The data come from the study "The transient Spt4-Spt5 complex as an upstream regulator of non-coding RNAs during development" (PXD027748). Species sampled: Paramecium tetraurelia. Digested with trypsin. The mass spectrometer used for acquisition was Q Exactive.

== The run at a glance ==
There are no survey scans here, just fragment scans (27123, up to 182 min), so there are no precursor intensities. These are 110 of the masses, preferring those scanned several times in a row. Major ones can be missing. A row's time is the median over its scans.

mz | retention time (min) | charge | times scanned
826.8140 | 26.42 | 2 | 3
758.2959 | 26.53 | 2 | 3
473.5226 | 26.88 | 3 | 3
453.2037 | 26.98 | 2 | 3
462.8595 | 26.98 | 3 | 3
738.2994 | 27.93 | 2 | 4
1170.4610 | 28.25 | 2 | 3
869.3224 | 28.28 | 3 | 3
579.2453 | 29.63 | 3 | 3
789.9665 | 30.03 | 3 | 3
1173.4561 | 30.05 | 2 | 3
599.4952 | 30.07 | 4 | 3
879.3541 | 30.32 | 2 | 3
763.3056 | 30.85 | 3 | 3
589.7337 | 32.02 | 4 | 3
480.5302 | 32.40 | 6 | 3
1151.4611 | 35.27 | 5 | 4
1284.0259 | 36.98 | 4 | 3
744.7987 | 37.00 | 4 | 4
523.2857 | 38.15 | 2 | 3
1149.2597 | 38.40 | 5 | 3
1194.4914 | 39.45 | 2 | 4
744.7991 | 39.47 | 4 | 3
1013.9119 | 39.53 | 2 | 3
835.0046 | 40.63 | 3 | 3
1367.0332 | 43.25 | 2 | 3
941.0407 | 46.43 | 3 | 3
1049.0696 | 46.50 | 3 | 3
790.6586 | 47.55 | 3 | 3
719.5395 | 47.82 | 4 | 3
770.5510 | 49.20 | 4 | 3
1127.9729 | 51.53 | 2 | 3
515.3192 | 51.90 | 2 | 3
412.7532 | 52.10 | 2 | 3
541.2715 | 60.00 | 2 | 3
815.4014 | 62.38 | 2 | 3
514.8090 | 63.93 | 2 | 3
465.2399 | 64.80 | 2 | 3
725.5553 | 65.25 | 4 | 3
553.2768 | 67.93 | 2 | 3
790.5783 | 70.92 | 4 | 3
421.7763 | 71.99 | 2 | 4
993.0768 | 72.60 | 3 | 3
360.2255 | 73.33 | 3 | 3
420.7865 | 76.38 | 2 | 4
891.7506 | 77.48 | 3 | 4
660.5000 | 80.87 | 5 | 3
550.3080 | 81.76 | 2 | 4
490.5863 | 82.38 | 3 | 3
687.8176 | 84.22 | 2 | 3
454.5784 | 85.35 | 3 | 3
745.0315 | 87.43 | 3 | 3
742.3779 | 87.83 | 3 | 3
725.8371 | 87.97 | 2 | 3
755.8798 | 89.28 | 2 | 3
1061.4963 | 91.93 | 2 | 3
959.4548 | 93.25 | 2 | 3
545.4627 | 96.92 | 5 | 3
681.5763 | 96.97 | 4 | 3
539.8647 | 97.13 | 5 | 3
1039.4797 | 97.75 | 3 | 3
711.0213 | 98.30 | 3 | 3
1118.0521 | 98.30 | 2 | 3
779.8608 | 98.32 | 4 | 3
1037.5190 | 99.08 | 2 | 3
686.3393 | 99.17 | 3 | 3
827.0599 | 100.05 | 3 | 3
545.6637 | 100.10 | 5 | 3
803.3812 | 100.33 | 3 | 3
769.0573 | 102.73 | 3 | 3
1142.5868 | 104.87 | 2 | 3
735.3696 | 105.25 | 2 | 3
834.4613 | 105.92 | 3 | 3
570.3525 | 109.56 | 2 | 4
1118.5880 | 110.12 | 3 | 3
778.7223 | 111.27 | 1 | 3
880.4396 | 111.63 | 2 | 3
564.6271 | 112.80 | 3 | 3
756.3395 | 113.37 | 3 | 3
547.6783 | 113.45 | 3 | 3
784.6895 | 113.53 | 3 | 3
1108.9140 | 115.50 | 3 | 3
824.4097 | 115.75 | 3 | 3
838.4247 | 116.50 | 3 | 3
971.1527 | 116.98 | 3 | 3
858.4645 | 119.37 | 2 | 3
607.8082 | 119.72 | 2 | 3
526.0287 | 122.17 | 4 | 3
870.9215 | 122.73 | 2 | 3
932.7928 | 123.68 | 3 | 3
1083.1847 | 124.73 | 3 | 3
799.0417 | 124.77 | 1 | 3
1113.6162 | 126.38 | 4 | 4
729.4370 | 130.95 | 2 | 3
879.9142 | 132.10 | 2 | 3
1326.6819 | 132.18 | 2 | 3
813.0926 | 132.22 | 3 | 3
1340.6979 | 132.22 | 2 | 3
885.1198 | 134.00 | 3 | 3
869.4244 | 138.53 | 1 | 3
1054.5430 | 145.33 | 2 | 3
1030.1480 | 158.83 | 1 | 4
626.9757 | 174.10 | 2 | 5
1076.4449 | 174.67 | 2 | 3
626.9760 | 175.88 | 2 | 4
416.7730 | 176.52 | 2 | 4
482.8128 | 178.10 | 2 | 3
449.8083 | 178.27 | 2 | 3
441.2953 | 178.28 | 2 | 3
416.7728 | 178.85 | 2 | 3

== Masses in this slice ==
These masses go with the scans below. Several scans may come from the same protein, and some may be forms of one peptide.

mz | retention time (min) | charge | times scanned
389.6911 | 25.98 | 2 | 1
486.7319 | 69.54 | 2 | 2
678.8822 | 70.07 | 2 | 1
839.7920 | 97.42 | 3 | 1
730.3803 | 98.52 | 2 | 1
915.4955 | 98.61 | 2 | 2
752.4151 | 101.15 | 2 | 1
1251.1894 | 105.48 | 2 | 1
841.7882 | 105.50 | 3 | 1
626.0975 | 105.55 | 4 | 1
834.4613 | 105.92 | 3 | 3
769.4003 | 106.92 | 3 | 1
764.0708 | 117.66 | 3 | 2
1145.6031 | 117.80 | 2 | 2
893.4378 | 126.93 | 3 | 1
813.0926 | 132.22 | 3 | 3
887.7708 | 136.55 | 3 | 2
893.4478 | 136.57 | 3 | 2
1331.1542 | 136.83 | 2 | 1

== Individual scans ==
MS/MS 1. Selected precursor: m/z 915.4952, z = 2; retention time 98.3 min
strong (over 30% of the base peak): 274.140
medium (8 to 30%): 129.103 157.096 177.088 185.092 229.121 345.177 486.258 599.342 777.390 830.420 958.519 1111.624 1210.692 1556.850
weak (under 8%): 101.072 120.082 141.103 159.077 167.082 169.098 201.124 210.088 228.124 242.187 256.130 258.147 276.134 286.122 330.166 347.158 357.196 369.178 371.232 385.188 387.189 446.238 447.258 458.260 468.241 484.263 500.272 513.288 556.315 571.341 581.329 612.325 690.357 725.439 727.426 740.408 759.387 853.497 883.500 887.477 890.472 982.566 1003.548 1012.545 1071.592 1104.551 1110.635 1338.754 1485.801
Annotation:
- 274.140: y3
- 185.092: int(PS)
- 1111.624: b11
- 229.121: b2
- 1556.850: b15
- 345.177: y4
- 177.088: y2
- 486.258: b5
- 1210.692: b12
- 599.342: b6
- 120.082: imm F
- 484.263: int(PGMVV)
- 387.189: b4
- 1338.754: b13
- 201.124: a2
- 256.130: y3-H2O
- 458.260: a5
- 101.072: imm Q
- 276.134: int(QF)
- 242.187: int(LK)
- 369.178: b4-H2O
- 727.426: b7
- 169.098: int(AP)
- 1012.545: b10
- 258.147: int(TGV)
- 286.122: int(PGM)
- 581.329: b6-H2O
- 159.077: y2-H2O
- 330.166: b3
- 371.232: int(TGVL)
- 468.241: b5-H2O
- 446.238: int(VQFA)
- 556.315: b11^2
- 167.082: int(PS-H2O)
- 141.103: int(AP-CO)
- 1485.801: b14
Top hit: VETGVLKPGMVVQFAPSA [0.99]

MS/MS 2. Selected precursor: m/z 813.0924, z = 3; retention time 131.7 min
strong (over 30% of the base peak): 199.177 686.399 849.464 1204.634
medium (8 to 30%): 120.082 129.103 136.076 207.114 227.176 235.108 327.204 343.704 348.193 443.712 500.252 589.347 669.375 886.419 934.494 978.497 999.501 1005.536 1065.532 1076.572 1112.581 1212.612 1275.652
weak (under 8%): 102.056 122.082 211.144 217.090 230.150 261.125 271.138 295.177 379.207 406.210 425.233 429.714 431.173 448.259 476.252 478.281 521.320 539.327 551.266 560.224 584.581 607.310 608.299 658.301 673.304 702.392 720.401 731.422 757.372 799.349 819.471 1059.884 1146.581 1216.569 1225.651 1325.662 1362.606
Annotation:
- 686.399: y6
- 849.464: y7
- 199.177: a2
- 1065.532: y9
- 589.347: y5
- 235.108: int(FS)
- 120.082: imm F
- 343.704: y6^2
- 136.076: imm Y
- 1112.581: b10
- 348.193: int(IFS)
- 978.497: y8
- 327.204: int(PTK)
- 1212.612: y10
- 669.375: y6-NH3
- 227.176: b2
- 207.114: int(FS-CO)
- 521.320: int(PPLGR)
- 295.177: y5^2
- 379.207: y3
- 673.304: int(PMCVEI)
- 102.056: imm E
- 261.125: int(YP)
- 1225.651: b11
- 560.224: int(PMCVE)
- 230.150: int(TK)
- 658.301: int(PTKPMC)
- 425.233: y7^2
- 211.144: int(IP)
Top hit: LIPTKPMCVEIFSEYPPLGRF [0.90]

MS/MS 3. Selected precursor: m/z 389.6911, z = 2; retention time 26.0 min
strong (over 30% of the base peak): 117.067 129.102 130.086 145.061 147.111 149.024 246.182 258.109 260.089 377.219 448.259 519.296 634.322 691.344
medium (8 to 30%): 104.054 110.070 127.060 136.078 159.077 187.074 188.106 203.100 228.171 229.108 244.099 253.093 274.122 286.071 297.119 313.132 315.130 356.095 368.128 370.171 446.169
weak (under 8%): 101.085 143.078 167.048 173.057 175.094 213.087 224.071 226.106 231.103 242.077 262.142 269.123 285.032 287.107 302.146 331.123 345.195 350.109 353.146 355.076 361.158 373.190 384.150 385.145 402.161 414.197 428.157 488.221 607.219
Annotation:
- 145.061: b2
- 117.067: a2
- 258.109: int(DAA)
- 147.111: y1
- 246.182: y2
- 519.296: y5
- 129.102: y1-H2O
- 260.089: b3
- 691.344: y7
- 634.322: y6
- 448.259: y4
- 377.219: y3
- 130.086: y1-NH3
- 274.122: int(AAM)
- 315.130: int(GDAA)
- 104.054: imm M
- 228.171: y2-H2O
- 384.150: b5-H2O
- 242.077: b3-H2O
- 173.057: int(GD)
- 373.190: int(AAMV)
- 402.161: b5
- 331.123: b4
Top hit: SGDAAMVK [0.99]

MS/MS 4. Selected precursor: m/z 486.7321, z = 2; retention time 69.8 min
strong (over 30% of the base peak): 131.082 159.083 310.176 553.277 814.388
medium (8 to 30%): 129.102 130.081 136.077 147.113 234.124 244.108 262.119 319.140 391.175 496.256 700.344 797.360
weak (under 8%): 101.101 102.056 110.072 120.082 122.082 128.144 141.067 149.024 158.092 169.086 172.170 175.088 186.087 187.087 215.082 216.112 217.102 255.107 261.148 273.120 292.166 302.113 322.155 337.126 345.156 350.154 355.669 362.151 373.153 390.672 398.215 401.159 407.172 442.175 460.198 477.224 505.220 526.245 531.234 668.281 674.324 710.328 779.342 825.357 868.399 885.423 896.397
Annotation:
- 131.082: a2
- 310.176: y2
- 814.388: y6
- 553.277: y4
- 700.344: y5
- 797.360: y6-NH3
- 129.102: y1-H2O
- 147.113: y1
- 319.140: int(NFG)
- 262.119: int(NF)
- 391.175: int(FGW)
- 244.108: int(GW)
- 496.256: y3
- 234.124: int(NF-CO)
- 136.077: imm Y
- 120.082: imm F
- 868.399: y7-NH3
- 273.120: b3
- 885.423: y7
- 292.166: y2-H2O
- 505.220: int(NFGW)
- 186.087: int(AN)
- 216.112: int(GW-CO)
- 407.172: int(GWY)
- 158.092: int(AN-CO)
- 141.067: b2-H2O
- 255.107: b3-H2O
Top hit: SANFGWYK [0.99]

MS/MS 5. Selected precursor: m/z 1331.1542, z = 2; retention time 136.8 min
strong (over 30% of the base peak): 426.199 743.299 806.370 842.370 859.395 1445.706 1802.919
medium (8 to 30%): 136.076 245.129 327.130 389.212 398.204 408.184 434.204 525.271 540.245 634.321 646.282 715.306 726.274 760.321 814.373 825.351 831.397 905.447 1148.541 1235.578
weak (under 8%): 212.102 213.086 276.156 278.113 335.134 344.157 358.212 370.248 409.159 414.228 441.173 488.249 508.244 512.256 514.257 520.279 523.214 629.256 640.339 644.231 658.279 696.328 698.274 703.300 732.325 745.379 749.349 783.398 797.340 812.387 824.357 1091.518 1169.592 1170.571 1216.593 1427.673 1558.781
Annotation:
- 1445.706: y13
- 1802.919: y16
- 842.370: b8-NH3
- 859.395: b8
- 426.199: int(PDNV)
- 743.299: b7-NH3
- 806.370: y7
- 327.130: int(NPD)
- 760.321: b7
- 1235.578: y11
- 634.321: y5
- 905.447: y8
- 1148.541: y10
- 434.204: b4
- 245.129: int(PF)
- 646.282: b6
- 831.397: a8
- 136.076: imm Y
- 278.113: int(YN)
- 1558.781: y14
- 1216.593: b11
- 441.173: int(NPDN)
- 520.279: y4
- 629.256: b6-NH3
- 1091.518: y9
- 358.212: int(PFI)
- 732.325: y6-NH3
- 212.102: int(NP)
- 276.156: y2
- 335.134: int(GYN)
- 213.086: int(PD)
- 749.349: y6
Top hit: VGYNPDNVPFIPISGWVGDNMLEK [0.99]

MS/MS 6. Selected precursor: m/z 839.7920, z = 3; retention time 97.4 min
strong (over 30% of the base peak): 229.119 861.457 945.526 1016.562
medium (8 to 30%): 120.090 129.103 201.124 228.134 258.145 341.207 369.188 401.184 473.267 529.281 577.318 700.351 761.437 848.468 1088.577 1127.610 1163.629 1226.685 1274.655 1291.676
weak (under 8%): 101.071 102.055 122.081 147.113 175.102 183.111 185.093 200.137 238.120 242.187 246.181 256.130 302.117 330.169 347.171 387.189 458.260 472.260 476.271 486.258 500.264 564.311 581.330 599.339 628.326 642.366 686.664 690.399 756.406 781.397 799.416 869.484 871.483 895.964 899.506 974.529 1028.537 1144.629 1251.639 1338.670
Relative to scan 1, the neutral mass is about 687.38 Da heavier. The peaks in common include that scan's b2, b3, b4, b5 and b6.
Annotation:
- 945.526: y9
- 1016.562: y10
- 229.119: b2
- 1163.629: y11
- 201.124: a2
- 129.103: y1-H2O
- 473.267: y9^2
- 228.134: int(VQ)
- 577.318: y5
- 1127.610: b11
- 258.145: int(TGV)
- 1226.685: b12
- 1274.655: y12-NH3
- 1291.676: y12
- 848.468: y8
- 401.184: int(PGM(ox)V)
- 761.437: y7
- 486.258: b5
- 500.264: y10-NH3^2
- 599.339: b6
- 242.187: int(LK)
- 564.311: b11^2
- 101.071: imm Q
- 476.271: y4
- 302.117: int(PGM(ox))
- 246.181: y2
- 387.189: b4
- 256.130: int(APS)
- 102.055: imm E
- 1028.537: b10
- 238.120: int(APS-H2O)
- 690.399: y6
- 147.113: y1
- 347.171: int(QFA)
- 581.330: b6-H2O
- 330.169: b3
- 895.964: y17^2
- 200.137: int(VQ-CO)
- 458.260: y4-H2O
- 185.093: int(PS)
Top hit: VETGVLKPGM(ox)VVQFAPSAITTEVK [0.90] / VETGVLKP(ox)GMVVQFAPSAITTEVK [0.10]
The doubt is over which residue is modified.

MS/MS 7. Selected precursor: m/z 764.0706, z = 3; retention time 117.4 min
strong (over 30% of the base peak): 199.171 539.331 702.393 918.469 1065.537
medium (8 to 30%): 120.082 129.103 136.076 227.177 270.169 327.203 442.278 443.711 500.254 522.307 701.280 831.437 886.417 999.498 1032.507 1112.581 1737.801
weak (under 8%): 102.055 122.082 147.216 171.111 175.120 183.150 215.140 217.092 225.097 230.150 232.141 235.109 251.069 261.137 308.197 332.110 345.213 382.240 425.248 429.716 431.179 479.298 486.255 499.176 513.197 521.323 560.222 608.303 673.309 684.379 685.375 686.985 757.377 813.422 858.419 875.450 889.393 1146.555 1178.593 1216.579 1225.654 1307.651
Relative to scan 2, the neutral mass is about 147.07 Da lighter. The peaks in common include scan 2's b2, b10 and b11. Shifted by that mass, divided by the ion's charge: that scan's y3 to 232.141 (y2 here), y5 to 442.278 (y4 here), y6 to 539.331 (y5 here), y6^2 to 270.169 (y5^2 here), y7 to 702.393 (y6 here).
Annotation:
- 539.331: y5
- 918.469: y8
- 702.393: y6
- 1065.537: y9
- 120.082: imm F
- 831.437: y7
- 442.278: y4
- 327.203: int(PTK)
- 1112.581: b10
- 270.169: y5^2
- 136.076: imm Y
- 227.177: b2
- 522.307: y5-NH3
- 1032.507: y18^2
- 560.222: int(PMCVE)
- 673.309: int(PMCVEI)
- 102.055: imm E
- 175.120: y1
- 1307.651: y11
- 232.141: y2
- 1225.654: b11
- 230.150: int(TK)
- 685.375: y6-NH3
- 431.179: int(PMCV)
- 308.197: int(PPL)
- 171.111: int(LG)
- 235.109: int(FS)
- 813.422: y7-H2O
- 332.110: int(PMC)
- 425.248: y4-NH3
Top hit: LIPTKPMCVEIFSEYPPLGR [0.99]

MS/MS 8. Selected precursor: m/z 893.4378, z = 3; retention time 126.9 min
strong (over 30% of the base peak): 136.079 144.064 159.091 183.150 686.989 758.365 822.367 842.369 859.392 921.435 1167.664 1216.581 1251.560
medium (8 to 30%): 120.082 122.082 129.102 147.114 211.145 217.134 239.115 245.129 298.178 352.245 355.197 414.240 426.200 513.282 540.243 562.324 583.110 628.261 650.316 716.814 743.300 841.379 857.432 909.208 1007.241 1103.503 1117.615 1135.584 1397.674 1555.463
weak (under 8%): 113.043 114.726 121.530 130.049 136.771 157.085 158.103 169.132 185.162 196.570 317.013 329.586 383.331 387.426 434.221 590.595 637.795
Annotation:
- 822.367: y7
- 859.392: b8
- 159.091: imm W
- 842.369: b8-NH3
- 1251.560: y11
- 1216.581: b11
- 183.150: int(IP-CO)
- 921.435: y8
- 758.365: y7-CH4SO
- 426.200: int(PDNV)
- 129.102: a2
- 211.145: int(IP)
- 1103.503: b10
- 245.129: int(PF)
- 298.178: int(PIS)
- 841.379: b8-H2O
- 147.114: y1
- 355.197: int(PISG)
- 743.300: b7-NH3
- 857.432: y8-CH4SO
- 628.261: b6-H2O
- 217.134: int(PF-CO)
- 650.316: y5
- 120.082: imm F
Top hit: VGYNPDNVPFIPISGWVGDNM(ox)LEK at M+1 [0.90]

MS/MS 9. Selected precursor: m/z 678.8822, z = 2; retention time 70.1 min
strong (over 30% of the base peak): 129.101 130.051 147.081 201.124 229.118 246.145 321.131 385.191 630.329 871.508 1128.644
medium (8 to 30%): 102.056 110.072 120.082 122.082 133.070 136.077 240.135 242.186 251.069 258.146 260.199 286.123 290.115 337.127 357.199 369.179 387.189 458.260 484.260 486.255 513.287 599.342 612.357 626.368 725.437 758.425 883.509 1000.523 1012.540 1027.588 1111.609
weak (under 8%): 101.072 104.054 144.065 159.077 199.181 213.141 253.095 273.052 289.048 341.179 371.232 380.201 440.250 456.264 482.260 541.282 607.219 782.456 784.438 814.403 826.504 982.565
Compared with scan 1, this peptide measures about 473.23 Da lighter. Recurring here: scan 1's b2, b4, b5, b6, b10 and b11.
Annotation:
- 201.124: a2
- 229.118: b2
- 130.051: y1-NH3
- 630.329: y6
- 246.145: y2
- 1128.644: y11
- 385.191: int(PGMV)
- 871.508: y8
- 258.146: int(TGV)
- 484.260: int(PGMVV)
- 758.425: y7
- 1111.609: b11
- 1027.588: y10
- 369.179: b4-H2O
- 286.123: int(PGM)
- 387.189: b4
- 1012.540: b10
- 486.255: b5
- 240.135: int(TGV-H2O)
- 102.056: imm E
- 458.260: a5
- 599.342: b6
- 371.232: int(TGVL)
- 104.054: imm M
- 101.072: imm Q
Top hit: VETGVLKPGMVVQ [0.99]

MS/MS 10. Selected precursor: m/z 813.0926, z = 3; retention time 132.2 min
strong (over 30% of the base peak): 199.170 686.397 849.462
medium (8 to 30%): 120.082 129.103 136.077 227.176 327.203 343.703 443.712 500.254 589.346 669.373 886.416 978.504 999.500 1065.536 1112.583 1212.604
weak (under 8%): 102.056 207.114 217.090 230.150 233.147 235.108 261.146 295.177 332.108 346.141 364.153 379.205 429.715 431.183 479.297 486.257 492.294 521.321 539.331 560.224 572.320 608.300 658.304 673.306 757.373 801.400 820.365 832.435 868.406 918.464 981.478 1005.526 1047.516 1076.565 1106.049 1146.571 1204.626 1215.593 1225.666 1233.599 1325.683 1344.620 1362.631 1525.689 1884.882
The same precursor as scan 2. Shared peaks include scan 2's y5, y5^2, y6, y6^2, y7, y8, y9 and y10.
Annotation:
- 686.397: y6
- 849.462: y7
- 1065.536: y9
- 343.703: y6^2
- 589.346: y5
- 120.082: imm F
- 1212.604: y10
- 1112.583: b10
- 978.504: y8
- 669.373: y6-NH3
- 327.203: int(PTK)
- 227.176: b2
- 136.077: imm Y
- 521.321: int(PPLGR)
- 560.224: int(PMCVE)
- 379.205: y3
- 673.306: int(PMCVEI)
- 295.177: y5^2
- 1225.666: b11
- 1884.882: y16
- 235.108: int(FS)
- 1106.049: y19^2
- 346.141: int(FSE-H2O)
- 102.056: imm E
- 658.304: int(PTKPMC)
- 1325.683: y11
- 230.150: int(TK)
- 572.320: y5-NH3
- 492.294: y4
- 332.108: int(PMC)
- 207.114: int(FS-CO)
- 364.153: int(FSE)
- 832.435: y7-NH3
- 1047.516: y9-H2O
Top hit: LIPTKPMCVEIFSEYPPLGRF [0.99]

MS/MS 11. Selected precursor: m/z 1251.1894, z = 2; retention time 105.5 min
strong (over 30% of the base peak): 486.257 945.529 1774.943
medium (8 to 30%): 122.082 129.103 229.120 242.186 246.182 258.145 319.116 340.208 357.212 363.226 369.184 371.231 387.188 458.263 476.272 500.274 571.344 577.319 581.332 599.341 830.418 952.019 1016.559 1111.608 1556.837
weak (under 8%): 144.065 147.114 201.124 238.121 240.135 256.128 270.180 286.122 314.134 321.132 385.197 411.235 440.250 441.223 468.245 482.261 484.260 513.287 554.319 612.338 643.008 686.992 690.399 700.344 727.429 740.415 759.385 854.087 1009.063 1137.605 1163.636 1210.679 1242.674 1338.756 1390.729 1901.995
Compared with scan 6, the neutral mass is about 15.99 Da lighter. Recurring here: scan 6's y1, y2, y4, y5, y6, y9, y10 and y11. Shifted by that mass: scan 6's b11 to 1111.608, b12 to 1210.679.
Annotation:
- 1774.943: y17
- 945.529: y9
- 486.257: b5
- 129.103: y1-H2O
- 599.341: b6
- 458.263: y4-H2O
- 387.188: b4
- 1556.837: b15
- 577.319: y5
- 242.186: int(LK)
- 258.145: int(TGV)
- 952.019: y18^2
- 1016.559: y10
- 229.120: b2
- 246.182: y2
- 581.332: b6-H2O
- 476.272: y4
- 1111.608: b11
- 371.231: int(TGVL)
- 571.344: a6
- 357.212: y3-H2O
- 727.429: b7
- 1163.636: y11
- 468.245: b5-H2O
- 286.122: int(PGM)
- 256.128: int(APS)
- 1210.679: b12
- 1242.674: precursor-NH3^2
- 1338.756: b13
- 238.121: int(APS-H2O)
- 484.260: int(PGMVV)
- 201.124: a2
- 690.399: y6
- 147.114: y1
- 270.180: int(GVL)
- 240.135: int(TGV-H2O)
Top hit: VETGVLKPGMVVQFAPSAITTEVK [0.99]

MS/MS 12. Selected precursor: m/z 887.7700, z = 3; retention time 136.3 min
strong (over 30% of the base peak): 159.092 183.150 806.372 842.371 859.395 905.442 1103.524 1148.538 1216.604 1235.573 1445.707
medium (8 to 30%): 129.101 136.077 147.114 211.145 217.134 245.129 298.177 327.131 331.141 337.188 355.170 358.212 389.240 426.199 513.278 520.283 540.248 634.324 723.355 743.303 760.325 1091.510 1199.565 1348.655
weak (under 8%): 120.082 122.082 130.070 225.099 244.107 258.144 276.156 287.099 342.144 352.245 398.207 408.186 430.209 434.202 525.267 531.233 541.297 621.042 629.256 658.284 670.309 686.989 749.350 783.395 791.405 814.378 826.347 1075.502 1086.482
The same neutral mass as scan 5, in a different charge state. Shared peaks include that scan's y5, y6, y7, y8, y9, y10, y11 and y13.
Annotation:
- 806.372: y7
- 1235.573: y11
- 859.395: b8
- 183.150: int(IP-CO)
- 905.442: y8
- 842.371: b8-NH3
- 1103.524: b10
- 1445.707: y13
- 159.092: imm W
- 1148.538: y10
- 1216.604: b11
- 211.145: int(IP)
- 298.177: int(PIS)
- 245.129: int(PF)
- 743.303: b7-NH3
- 760.325: b7
- 634.324: y5
- 426.199: int(PDNV)
- 723.355: y13^2
- 1091.510: y9
- 1199.565: b11-NH3
- 331.141: int(SGW)
- 217.134: int(PF-CO)
- 389.240: y3
- 358.212: int(PFI)
- 147.114: y1
- 1348.655: y12
- 327.131: int(NPD)
- 520.283: y4
- 136.077: imm Y
- 129.101: a2
- 1086.482: b10-NH3
- 749.350: y6
- 244.107: int(GW)
- 130.070: y2-NH3^2
- 276.156: y2
- 258.144: y2-H2O
- 120.082: imm F
- 434.202: b4
- 430.209: int(SGWV)
- 629.256: b6-NH3
- 287.099: int(GDN)
Top hit: VGYNPDNVPFIPISGWVGDNMLEK [0.99]

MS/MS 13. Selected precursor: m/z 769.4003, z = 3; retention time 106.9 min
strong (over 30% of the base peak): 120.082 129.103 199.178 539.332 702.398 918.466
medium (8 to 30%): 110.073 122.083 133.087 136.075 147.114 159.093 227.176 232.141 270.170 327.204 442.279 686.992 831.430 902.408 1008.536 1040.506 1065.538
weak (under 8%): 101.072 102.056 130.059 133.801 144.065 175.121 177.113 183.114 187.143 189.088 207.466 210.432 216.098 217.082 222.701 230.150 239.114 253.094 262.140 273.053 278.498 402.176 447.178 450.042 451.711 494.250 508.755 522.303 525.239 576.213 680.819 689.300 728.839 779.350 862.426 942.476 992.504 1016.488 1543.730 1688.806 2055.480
Compared with scan 7, this peptide measures about 15.99 Da heavier. Shared peaks include scan 7's y2, y4, y5, y5^2, y6, y7, y8 and y9.
Annotation:
- 539.332: y5
- 199.178: a2
- 702.398: y6
- 918.466: y8
- 120.082: imm F
- 1065.538: y9
- 136.075: imm Y
- 442.279: y4
- 831.430: y7
- 227.176: b2
- 270.170: y5^2
- 327.204: int(PTK)
- 232.141: y2
- 230.150: int(TK)
- 689.300: int(PM(ox)CVEI)
- 217.082: int(SE)
- 102.056: imm E
- 576.213: int(PM(ox)CVE)
- 522.303: y5-NH3
- 175.121: y1
- 189.088: int(SE-CO)
Top hit: LIPTKPM(ox)CVEIFSEYPPLGR [0.90]

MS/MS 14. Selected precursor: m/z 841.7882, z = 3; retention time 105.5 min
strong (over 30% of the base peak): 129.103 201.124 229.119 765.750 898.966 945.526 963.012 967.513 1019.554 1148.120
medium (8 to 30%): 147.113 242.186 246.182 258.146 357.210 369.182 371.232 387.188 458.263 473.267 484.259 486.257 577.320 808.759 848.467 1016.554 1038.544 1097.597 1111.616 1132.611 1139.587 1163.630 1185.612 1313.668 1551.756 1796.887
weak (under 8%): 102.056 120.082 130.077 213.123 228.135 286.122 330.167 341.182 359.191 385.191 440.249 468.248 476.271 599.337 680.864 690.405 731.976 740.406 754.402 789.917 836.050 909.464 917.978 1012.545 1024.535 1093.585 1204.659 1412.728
Annotation: -
Top hit: no peptide assigned

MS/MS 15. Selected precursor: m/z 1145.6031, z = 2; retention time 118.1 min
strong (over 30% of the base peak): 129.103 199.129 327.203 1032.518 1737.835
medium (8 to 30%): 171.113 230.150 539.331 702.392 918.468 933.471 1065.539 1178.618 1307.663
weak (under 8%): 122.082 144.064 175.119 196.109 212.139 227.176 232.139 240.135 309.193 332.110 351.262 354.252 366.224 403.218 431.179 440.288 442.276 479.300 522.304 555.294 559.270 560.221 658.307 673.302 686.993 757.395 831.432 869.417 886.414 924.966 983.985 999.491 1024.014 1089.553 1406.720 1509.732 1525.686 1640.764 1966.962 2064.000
Same neutral mass as scan 7, in a different charge state. Recurring here: that scan's y4, y5, y6, y7, y8, y9, y11 and y18^2.
Annotation:
- 1737.835: y15
- 327.203: int(PTK)
- 1032.518: y18^2
- 539.331: y5
- 933.471: y16^2
- 230.150: int(TK)
- 1065.539: y9
- 1307.663: y11
- 918.468: y8
- 702.392: y6
- 1178.618: y10
- 171.113: int(LG)
- 1509.732: y13
- 309.193: int(PTK-H2O)
- 1406.720: y12
- 1640.764: y14
- 227.176: b2
- 522.304: y5-NH3
- 442.276: y4
- 212.139: int(TK-H2O)
- 869.417: y15^2
- 831.432: y7
- 560.221: int(PMCVE)
- 431.179: int(PMCV)
- 175.119: y1
- 1024.014: y18-NH3^2
- 924.966: b16^2
- 673.302: int(PMCVEI)
- 332.110: int(PMC)
- 232.139: y2
- 2064.000: y18
- 1966.962: y17
- 440.288: int(IPTK)
- 658.307: int(PTKPMC)
- 555.294: int(PTKPM)
- 983.985: y17^2
Top hit: LIPTKPMCVEIFSEYPPLGR [0.99]

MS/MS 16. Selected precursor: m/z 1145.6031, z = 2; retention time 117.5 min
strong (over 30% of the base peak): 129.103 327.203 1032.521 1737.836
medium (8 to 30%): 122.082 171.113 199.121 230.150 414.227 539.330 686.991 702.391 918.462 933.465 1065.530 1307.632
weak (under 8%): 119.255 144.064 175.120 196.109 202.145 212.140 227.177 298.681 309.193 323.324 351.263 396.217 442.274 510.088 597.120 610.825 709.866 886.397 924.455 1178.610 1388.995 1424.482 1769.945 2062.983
Same precursor as scan 15. Recurring here: that scan's y5, y6, y8, y9, y10, y15, y16^2 and y18^2.
Annotation:
- 1737.836: y15
- 1032.521: y18^2
- 327.203: int(PTK)
- 1065.530: y9
- 933.465: y16^2
- 230.150: int(TK)
- 539.330: y5
- 702.391: y6
- 171.113: int(LG)
- 918.462: y8
- 309.193: int(PTK-H2O)
- 1178.610: y10
- 924.455: y16-H2O^2
- 212.140: int(TK-H2O)
- 227.177: b2
- 442.274: y4
- 175.120: y1
Top hit: LIPTKPMCVEIFSEYPPLGR [0.99]

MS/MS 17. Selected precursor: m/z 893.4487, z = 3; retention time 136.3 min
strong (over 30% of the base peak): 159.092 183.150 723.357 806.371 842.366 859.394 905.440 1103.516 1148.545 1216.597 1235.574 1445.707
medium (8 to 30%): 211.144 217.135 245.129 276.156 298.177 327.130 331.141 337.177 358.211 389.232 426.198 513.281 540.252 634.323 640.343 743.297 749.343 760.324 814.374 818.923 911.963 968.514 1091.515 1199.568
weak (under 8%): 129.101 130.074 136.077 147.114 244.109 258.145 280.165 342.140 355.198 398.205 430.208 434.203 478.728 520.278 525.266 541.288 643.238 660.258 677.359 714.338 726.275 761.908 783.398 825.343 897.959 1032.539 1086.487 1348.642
Annotation:
- 806.371: y7
- 1235.574: y11
- 859.394: b8
- 183.150: int(IP-CO)
- 905.440: y8
- 1445.707: y13
- 159.092: imm W
- 1148.545: y10
- 723.357: y13^2
- 842.366: b8-NH3
- 743.297: b7-NH3
- 211.144: int(IP)
- 298.177: int(PIS)
- 634.323: y5
- 245.129: int(ML)
- 1091.515: y9
- 760.324: b7
- 426.198: int(PDNV)
- 327.130: int(NPD)
- 749.343: y6
- 276.156: y2
- 640.343: int(PISGWV)
- 331.141: int(SGW)
- 358.211: int(FIP)
- 1348.642: y12
- 136.077: imm Y
- 244.109: int(GW)
- 355.198: int(PISG)
- 258.145: y2-H2O
- 147.114: y1
- 434.203: b4
- 430.208: int(SGWV)
- 280.165: int(PIS-H2O)
- 129.101: a2
- 520.278: y4
Top hit: VGYNPDNVP(ox)FIPISGWVGDNMLEK at M+1 [0.55] / VGYNPDNVPFIP(ox)ISGWVGDNMLEK at M+1 [0.25]
The doubt is over which residue is modified.

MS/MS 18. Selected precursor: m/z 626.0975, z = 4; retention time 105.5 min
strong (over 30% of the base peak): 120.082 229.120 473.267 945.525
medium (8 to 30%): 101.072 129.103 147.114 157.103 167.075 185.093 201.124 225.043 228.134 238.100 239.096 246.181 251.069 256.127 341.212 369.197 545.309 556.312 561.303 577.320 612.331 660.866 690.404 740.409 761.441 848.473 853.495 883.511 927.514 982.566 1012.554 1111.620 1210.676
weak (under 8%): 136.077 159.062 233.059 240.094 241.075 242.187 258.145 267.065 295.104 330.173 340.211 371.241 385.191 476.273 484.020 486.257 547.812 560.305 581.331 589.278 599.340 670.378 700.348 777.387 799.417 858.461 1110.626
Same neutral mass as scan 11, in a different charge state and at about the same time. Recurring here: that scan's b6, b11, y1, y2, y4, y5, y6 and y9.
Annotation:
- 945.525: y9
- 120.082: imm F
- 473.267: y9^2
- 229.120: b2
- 201.124: a2
- 848.473: y8
- 129.103: y1-H2O
- 1111.620: b11
- 577.320: y5
- 761.441: y7
- 228.134: int(VQ)
- 556.312: b11^2
- 101.072: imm Q
- 690.404: y6
- 927.514: y9-H2O
- 1012.554: b10
- 660.866: b13-H2O^2
- 147.114: y1
- 185.093: int(PS)
- 246.181: y2
- 476.273: y4
- 385.191: int(PGMV)
- 599.340: b6
- 242.187: int(LK)
- 486.257: b5
- 258.145: int(TGV)
- 581.331: b6-H2O
Top hit: VETGVLKPGMVVQFAPSAITTEVK [0.99]

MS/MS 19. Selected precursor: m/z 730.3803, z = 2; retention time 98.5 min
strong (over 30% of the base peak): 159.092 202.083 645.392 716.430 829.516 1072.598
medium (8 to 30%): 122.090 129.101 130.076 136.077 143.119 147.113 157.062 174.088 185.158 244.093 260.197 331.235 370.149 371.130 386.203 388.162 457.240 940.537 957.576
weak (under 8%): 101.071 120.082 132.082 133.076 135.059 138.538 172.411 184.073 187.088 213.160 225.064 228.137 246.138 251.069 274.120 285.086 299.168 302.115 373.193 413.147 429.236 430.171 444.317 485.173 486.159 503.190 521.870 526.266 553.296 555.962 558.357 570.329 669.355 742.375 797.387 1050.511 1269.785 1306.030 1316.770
Annotation:
- 159.092: imm W
- 716.430: y7
- 1072.598: y10
- 829.516: y8
- 645.392: y6
- 202.083: b2
- 129.101: y1-H2O
- 174.088: a2
- 940.537: y9-NH3
- 957.576: y9
- 331.235: y3
- 388.162: b3
- 147.113: y1
- 370.149: b3-H2O
- 386.203: int(IASN)
- 260.197: y2
- 244.093: int(DQ)
- 371.130: b3-NH3
- 485.173: b4-H2O
- 503.190: b4
- 302.115: int(WD)
- 274.120: int(SW)
- 430.171: int(WDQ)
- 558.357: y5
- 444.317: y4
- 486.159: b4-NH3
- 184.073: b2-H2O
- 228.137: int(NI)
- 101.071: imm Q
Top hit: NSWDQIASNIALK [0.99]

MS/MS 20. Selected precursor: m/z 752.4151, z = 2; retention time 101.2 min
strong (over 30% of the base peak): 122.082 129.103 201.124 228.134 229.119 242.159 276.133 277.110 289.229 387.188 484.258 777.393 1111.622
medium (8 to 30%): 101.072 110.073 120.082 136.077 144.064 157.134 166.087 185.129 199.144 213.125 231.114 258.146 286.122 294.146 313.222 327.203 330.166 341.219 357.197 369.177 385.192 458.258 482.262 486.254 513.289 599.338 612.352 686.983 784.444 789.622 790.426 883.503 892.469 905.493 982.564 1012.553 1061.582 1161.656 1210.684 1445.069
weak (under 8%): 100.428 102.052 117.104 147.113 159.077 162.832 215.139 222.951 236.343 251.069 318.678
Relative to scan 9, this peptide measures about 147.07 Da heavier. Recurring here: scan 9's b2, b4, b5, b6, b10 and b11. Shifted by that mass: scan 9's y6 to 777.393 (y7 here), y7 to 905.493 (y8 here).
Annotation:
- 276.133: y2-H2O
- 229.119: b2
- 201.124: a2
- 1111.622: b11
- 484.258: int(PGMVV)
- 777.393: y7
- 387.188: b4
- 101.072: imm Q
- 385.192: int(PGMV)
- 258.146: int(TGV)
- 486.254: b5
- 120.082: imm F
- 369.177: b4-H2O
- 1012.553: b10
- 294.146: y2
- 327.203: int(VVQ)
- 599.338: b6
- 166.087: y1
- 1210.684: b12
- 905.493: y8
- 286.122: int(PGM)
- 330.166: b3
- 458.258: a5
Top hit: VETGVLKPGMVVQF [0.99]

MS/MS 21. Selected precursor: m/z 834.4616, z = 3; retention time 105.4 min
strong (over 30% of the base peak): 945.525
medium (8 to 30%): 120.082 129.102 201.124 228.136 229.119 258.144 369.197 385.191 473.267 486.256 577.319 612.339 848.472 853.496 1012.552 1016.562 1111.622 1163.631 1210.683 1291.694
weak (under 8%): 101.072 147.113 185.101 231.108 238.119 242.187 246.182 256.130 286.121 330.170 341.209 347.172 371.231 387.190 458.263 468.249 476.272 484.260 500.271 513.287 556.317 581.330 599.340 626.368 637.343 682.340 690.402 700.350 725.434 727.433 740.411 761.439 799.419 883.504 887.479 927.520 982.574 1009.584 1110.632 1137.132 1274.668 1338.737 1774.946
The same neutral mass as scan 11, in a different charge state and at about the same time. The peaks in common include scan 11's y2, y4, y5, y6, y9, y10, y11 and y17.
Annotation:
- 945.525: y9
- 1016.562: y10
- 229.119: b2
- 1163.631: y11
- 473.267: y9^2
- 1111.622: b11
- 201.124: a2
- 129.102: y1-H2O
- 577.319: y5
- 1210.683: b12
- 120.082: imm F
- 848.472: y8
- 486.256: b5
- 228.136: int(VQ)
- 1012.552: b10
- 385.191: int(PGMV)
- 1291.694: y12
- 258.144: int(TGV)
- 484.260: int(PGMVV)
- 761.439: y7
- 690.402: y6
- 1274.668: y12-NH3
- 101.072: imm Q
- 599.340: b6
- 476.272: y4
- 242.187: int(LK)
- 387.190: b4
- 1137.132: y22^2
- 256.130: int(APS)
- 1338.737: b13
- 246.182: y2
- 458.263: y4-H2O
- 1774.946: y17
- 927.520: y9-H2O
- 347.172: int(QFA)
- 556.317: b11^2
- 286.121: int(PGM)
- 330.170: b3
- 581.330: b6-H2O
- 727.433: b7
- 500.271: y10-NH3^2
- 637.343: y12-H2O^2
- 371.231: int(TGVL)
- 238.119: int(APS-H2O)
- 147.113: y1
- 468.249: b5-H2O
Top hit: VETGVLKPGMVVQFAPSAITTEVK [0.99]

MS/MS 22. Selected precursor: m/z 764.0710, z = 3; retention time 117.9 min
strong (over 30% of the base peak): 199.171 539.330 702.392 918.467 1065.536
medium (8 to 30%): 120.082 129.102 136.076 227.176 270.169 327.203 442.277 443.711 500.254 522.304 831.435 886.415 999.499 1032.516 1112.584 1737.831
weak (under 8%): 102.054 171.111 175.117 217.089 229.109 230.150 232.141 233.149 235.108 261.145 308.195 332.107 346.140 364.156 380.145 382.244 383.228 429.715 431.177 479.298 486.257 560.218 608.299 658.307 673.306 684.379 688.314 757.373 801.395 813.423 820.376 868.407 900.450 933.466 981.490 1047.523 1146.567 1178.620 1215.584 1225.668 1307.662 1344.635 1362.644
Same neutral mass as scan 15, at another charge and at about the same time. Recurring here: scan 15's y7, y8, y9, y10, y11, y15, y16^2 and y18^2.
Annotation:
- 539.330: y5
- 702.392: y6
- 918.467: y8
- 1065.536: y9
- 120.082: imm F
- 831.435: y7
- 442.277: y4
- 270.169: y5^2
- 327.203: int(PTK)
- 227.176: b2
- 1112.584: b10
- 1737.831: y15
- 522.304: y5-NH3
- 1032.516: y18^2
- 136.076: imm Y
- 560.218: int(PMCVE)
- 673.306: int(PMCVEI)
- 1178.620: y10
- 102.054: imm E
- 175.117: y1
- 232.141: y2
- 230.150: int(TK)
- 1225.668: b11
- 933.466: y16^2
- 1307.662: y11
- 431.177: int(PMCV)
- 658.307: int(PTKPMC)
- 1047.523: y9-H2O
- 900.450: y8-H2O
- 171.111: int(LG)
- 813.423: y7-H2O
- 235.108: int(FS)
- 332.107: int(PMC)
- 380.145: int(SEY)
- 308.195: int(PPL)
Top hit: LIPTKPMCVEIFSEYPPLGR [0.99]

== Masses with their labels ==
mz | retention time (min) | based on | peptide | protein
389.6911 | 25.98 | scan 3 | SGDAAMVK | EF-1a
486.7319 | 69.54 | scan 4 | SANFGWYK | EF-1a
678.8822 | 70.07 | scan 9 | VETGVLKPGMVVQ | EF-1a
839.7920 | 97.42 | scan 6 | VETGVLKPGM(ox)VVQFAPSAITTEVK (site uncertain) | EF-1a
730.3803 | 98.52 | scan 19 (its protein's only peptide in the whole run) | NSWDQIASNIALK | Clathrin light chain (A0BE62) (rests on one peptide)
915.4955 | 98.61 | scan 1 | VETGVLKPGMVVQFAPSA | EF-1a
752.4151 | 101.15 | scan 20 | VETGVLKPGMVVQF | EF-1a
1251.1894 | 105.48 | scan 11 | VETGVLKPGMVVQFAPSAITTEVK | EF-1a
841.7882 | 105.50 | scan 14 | unlabelled | -
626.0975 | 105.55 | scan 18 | VETGVLKPGMVVQFAPSAITTEVK | EF-1a
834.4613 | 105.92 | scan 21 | VETGVLKPGMVVQFAPSAITTEVK | EF-1a
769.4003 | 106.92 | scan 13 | LIPTKPM(ox)CVEIFSEYPPLGR | EF-1a
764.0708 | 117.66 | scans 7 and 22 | LIPTKPMCVEIFSEYPPLGR | EF-1a
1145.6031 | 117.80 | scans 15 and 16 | LIPTKPMCVEIFSEYPPLGR | EF-1a
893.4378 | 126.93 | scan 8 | VGYNPDNVPFIPISGWVGDNM(ox)LEK at M+1 | EF-1a
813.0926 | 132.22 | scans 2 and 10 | LIPTKPMCVEIFSEYPPLGRF | EF-1a
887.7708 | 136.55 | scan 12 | VGYNPDNVPFIPISGWVGDNMLEK | EF-1a
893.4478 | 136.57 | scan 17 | VGYNPDNVP(ox)FIPISGWVGDNMLEK at M+1 (uncertain) | EF-1a, if the peptide is right
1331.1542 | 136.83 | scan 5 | VGYNPDNVPFIPISGWVGDNMLEK | EF-1a

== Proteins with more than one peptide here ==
- Scans 1, 2, 3, 4, 5, 6, 7, 8, 9, 10, 11, 12, 13, 15, 16, 18, 20, 21 and 22: 9 peptides of Elongation factor 1-alpha (EF-1a, Q9U9C6). These scans cover residues 181-212, 255-278 and 384-412 of its 437 residues. Scan 17 may belong here too.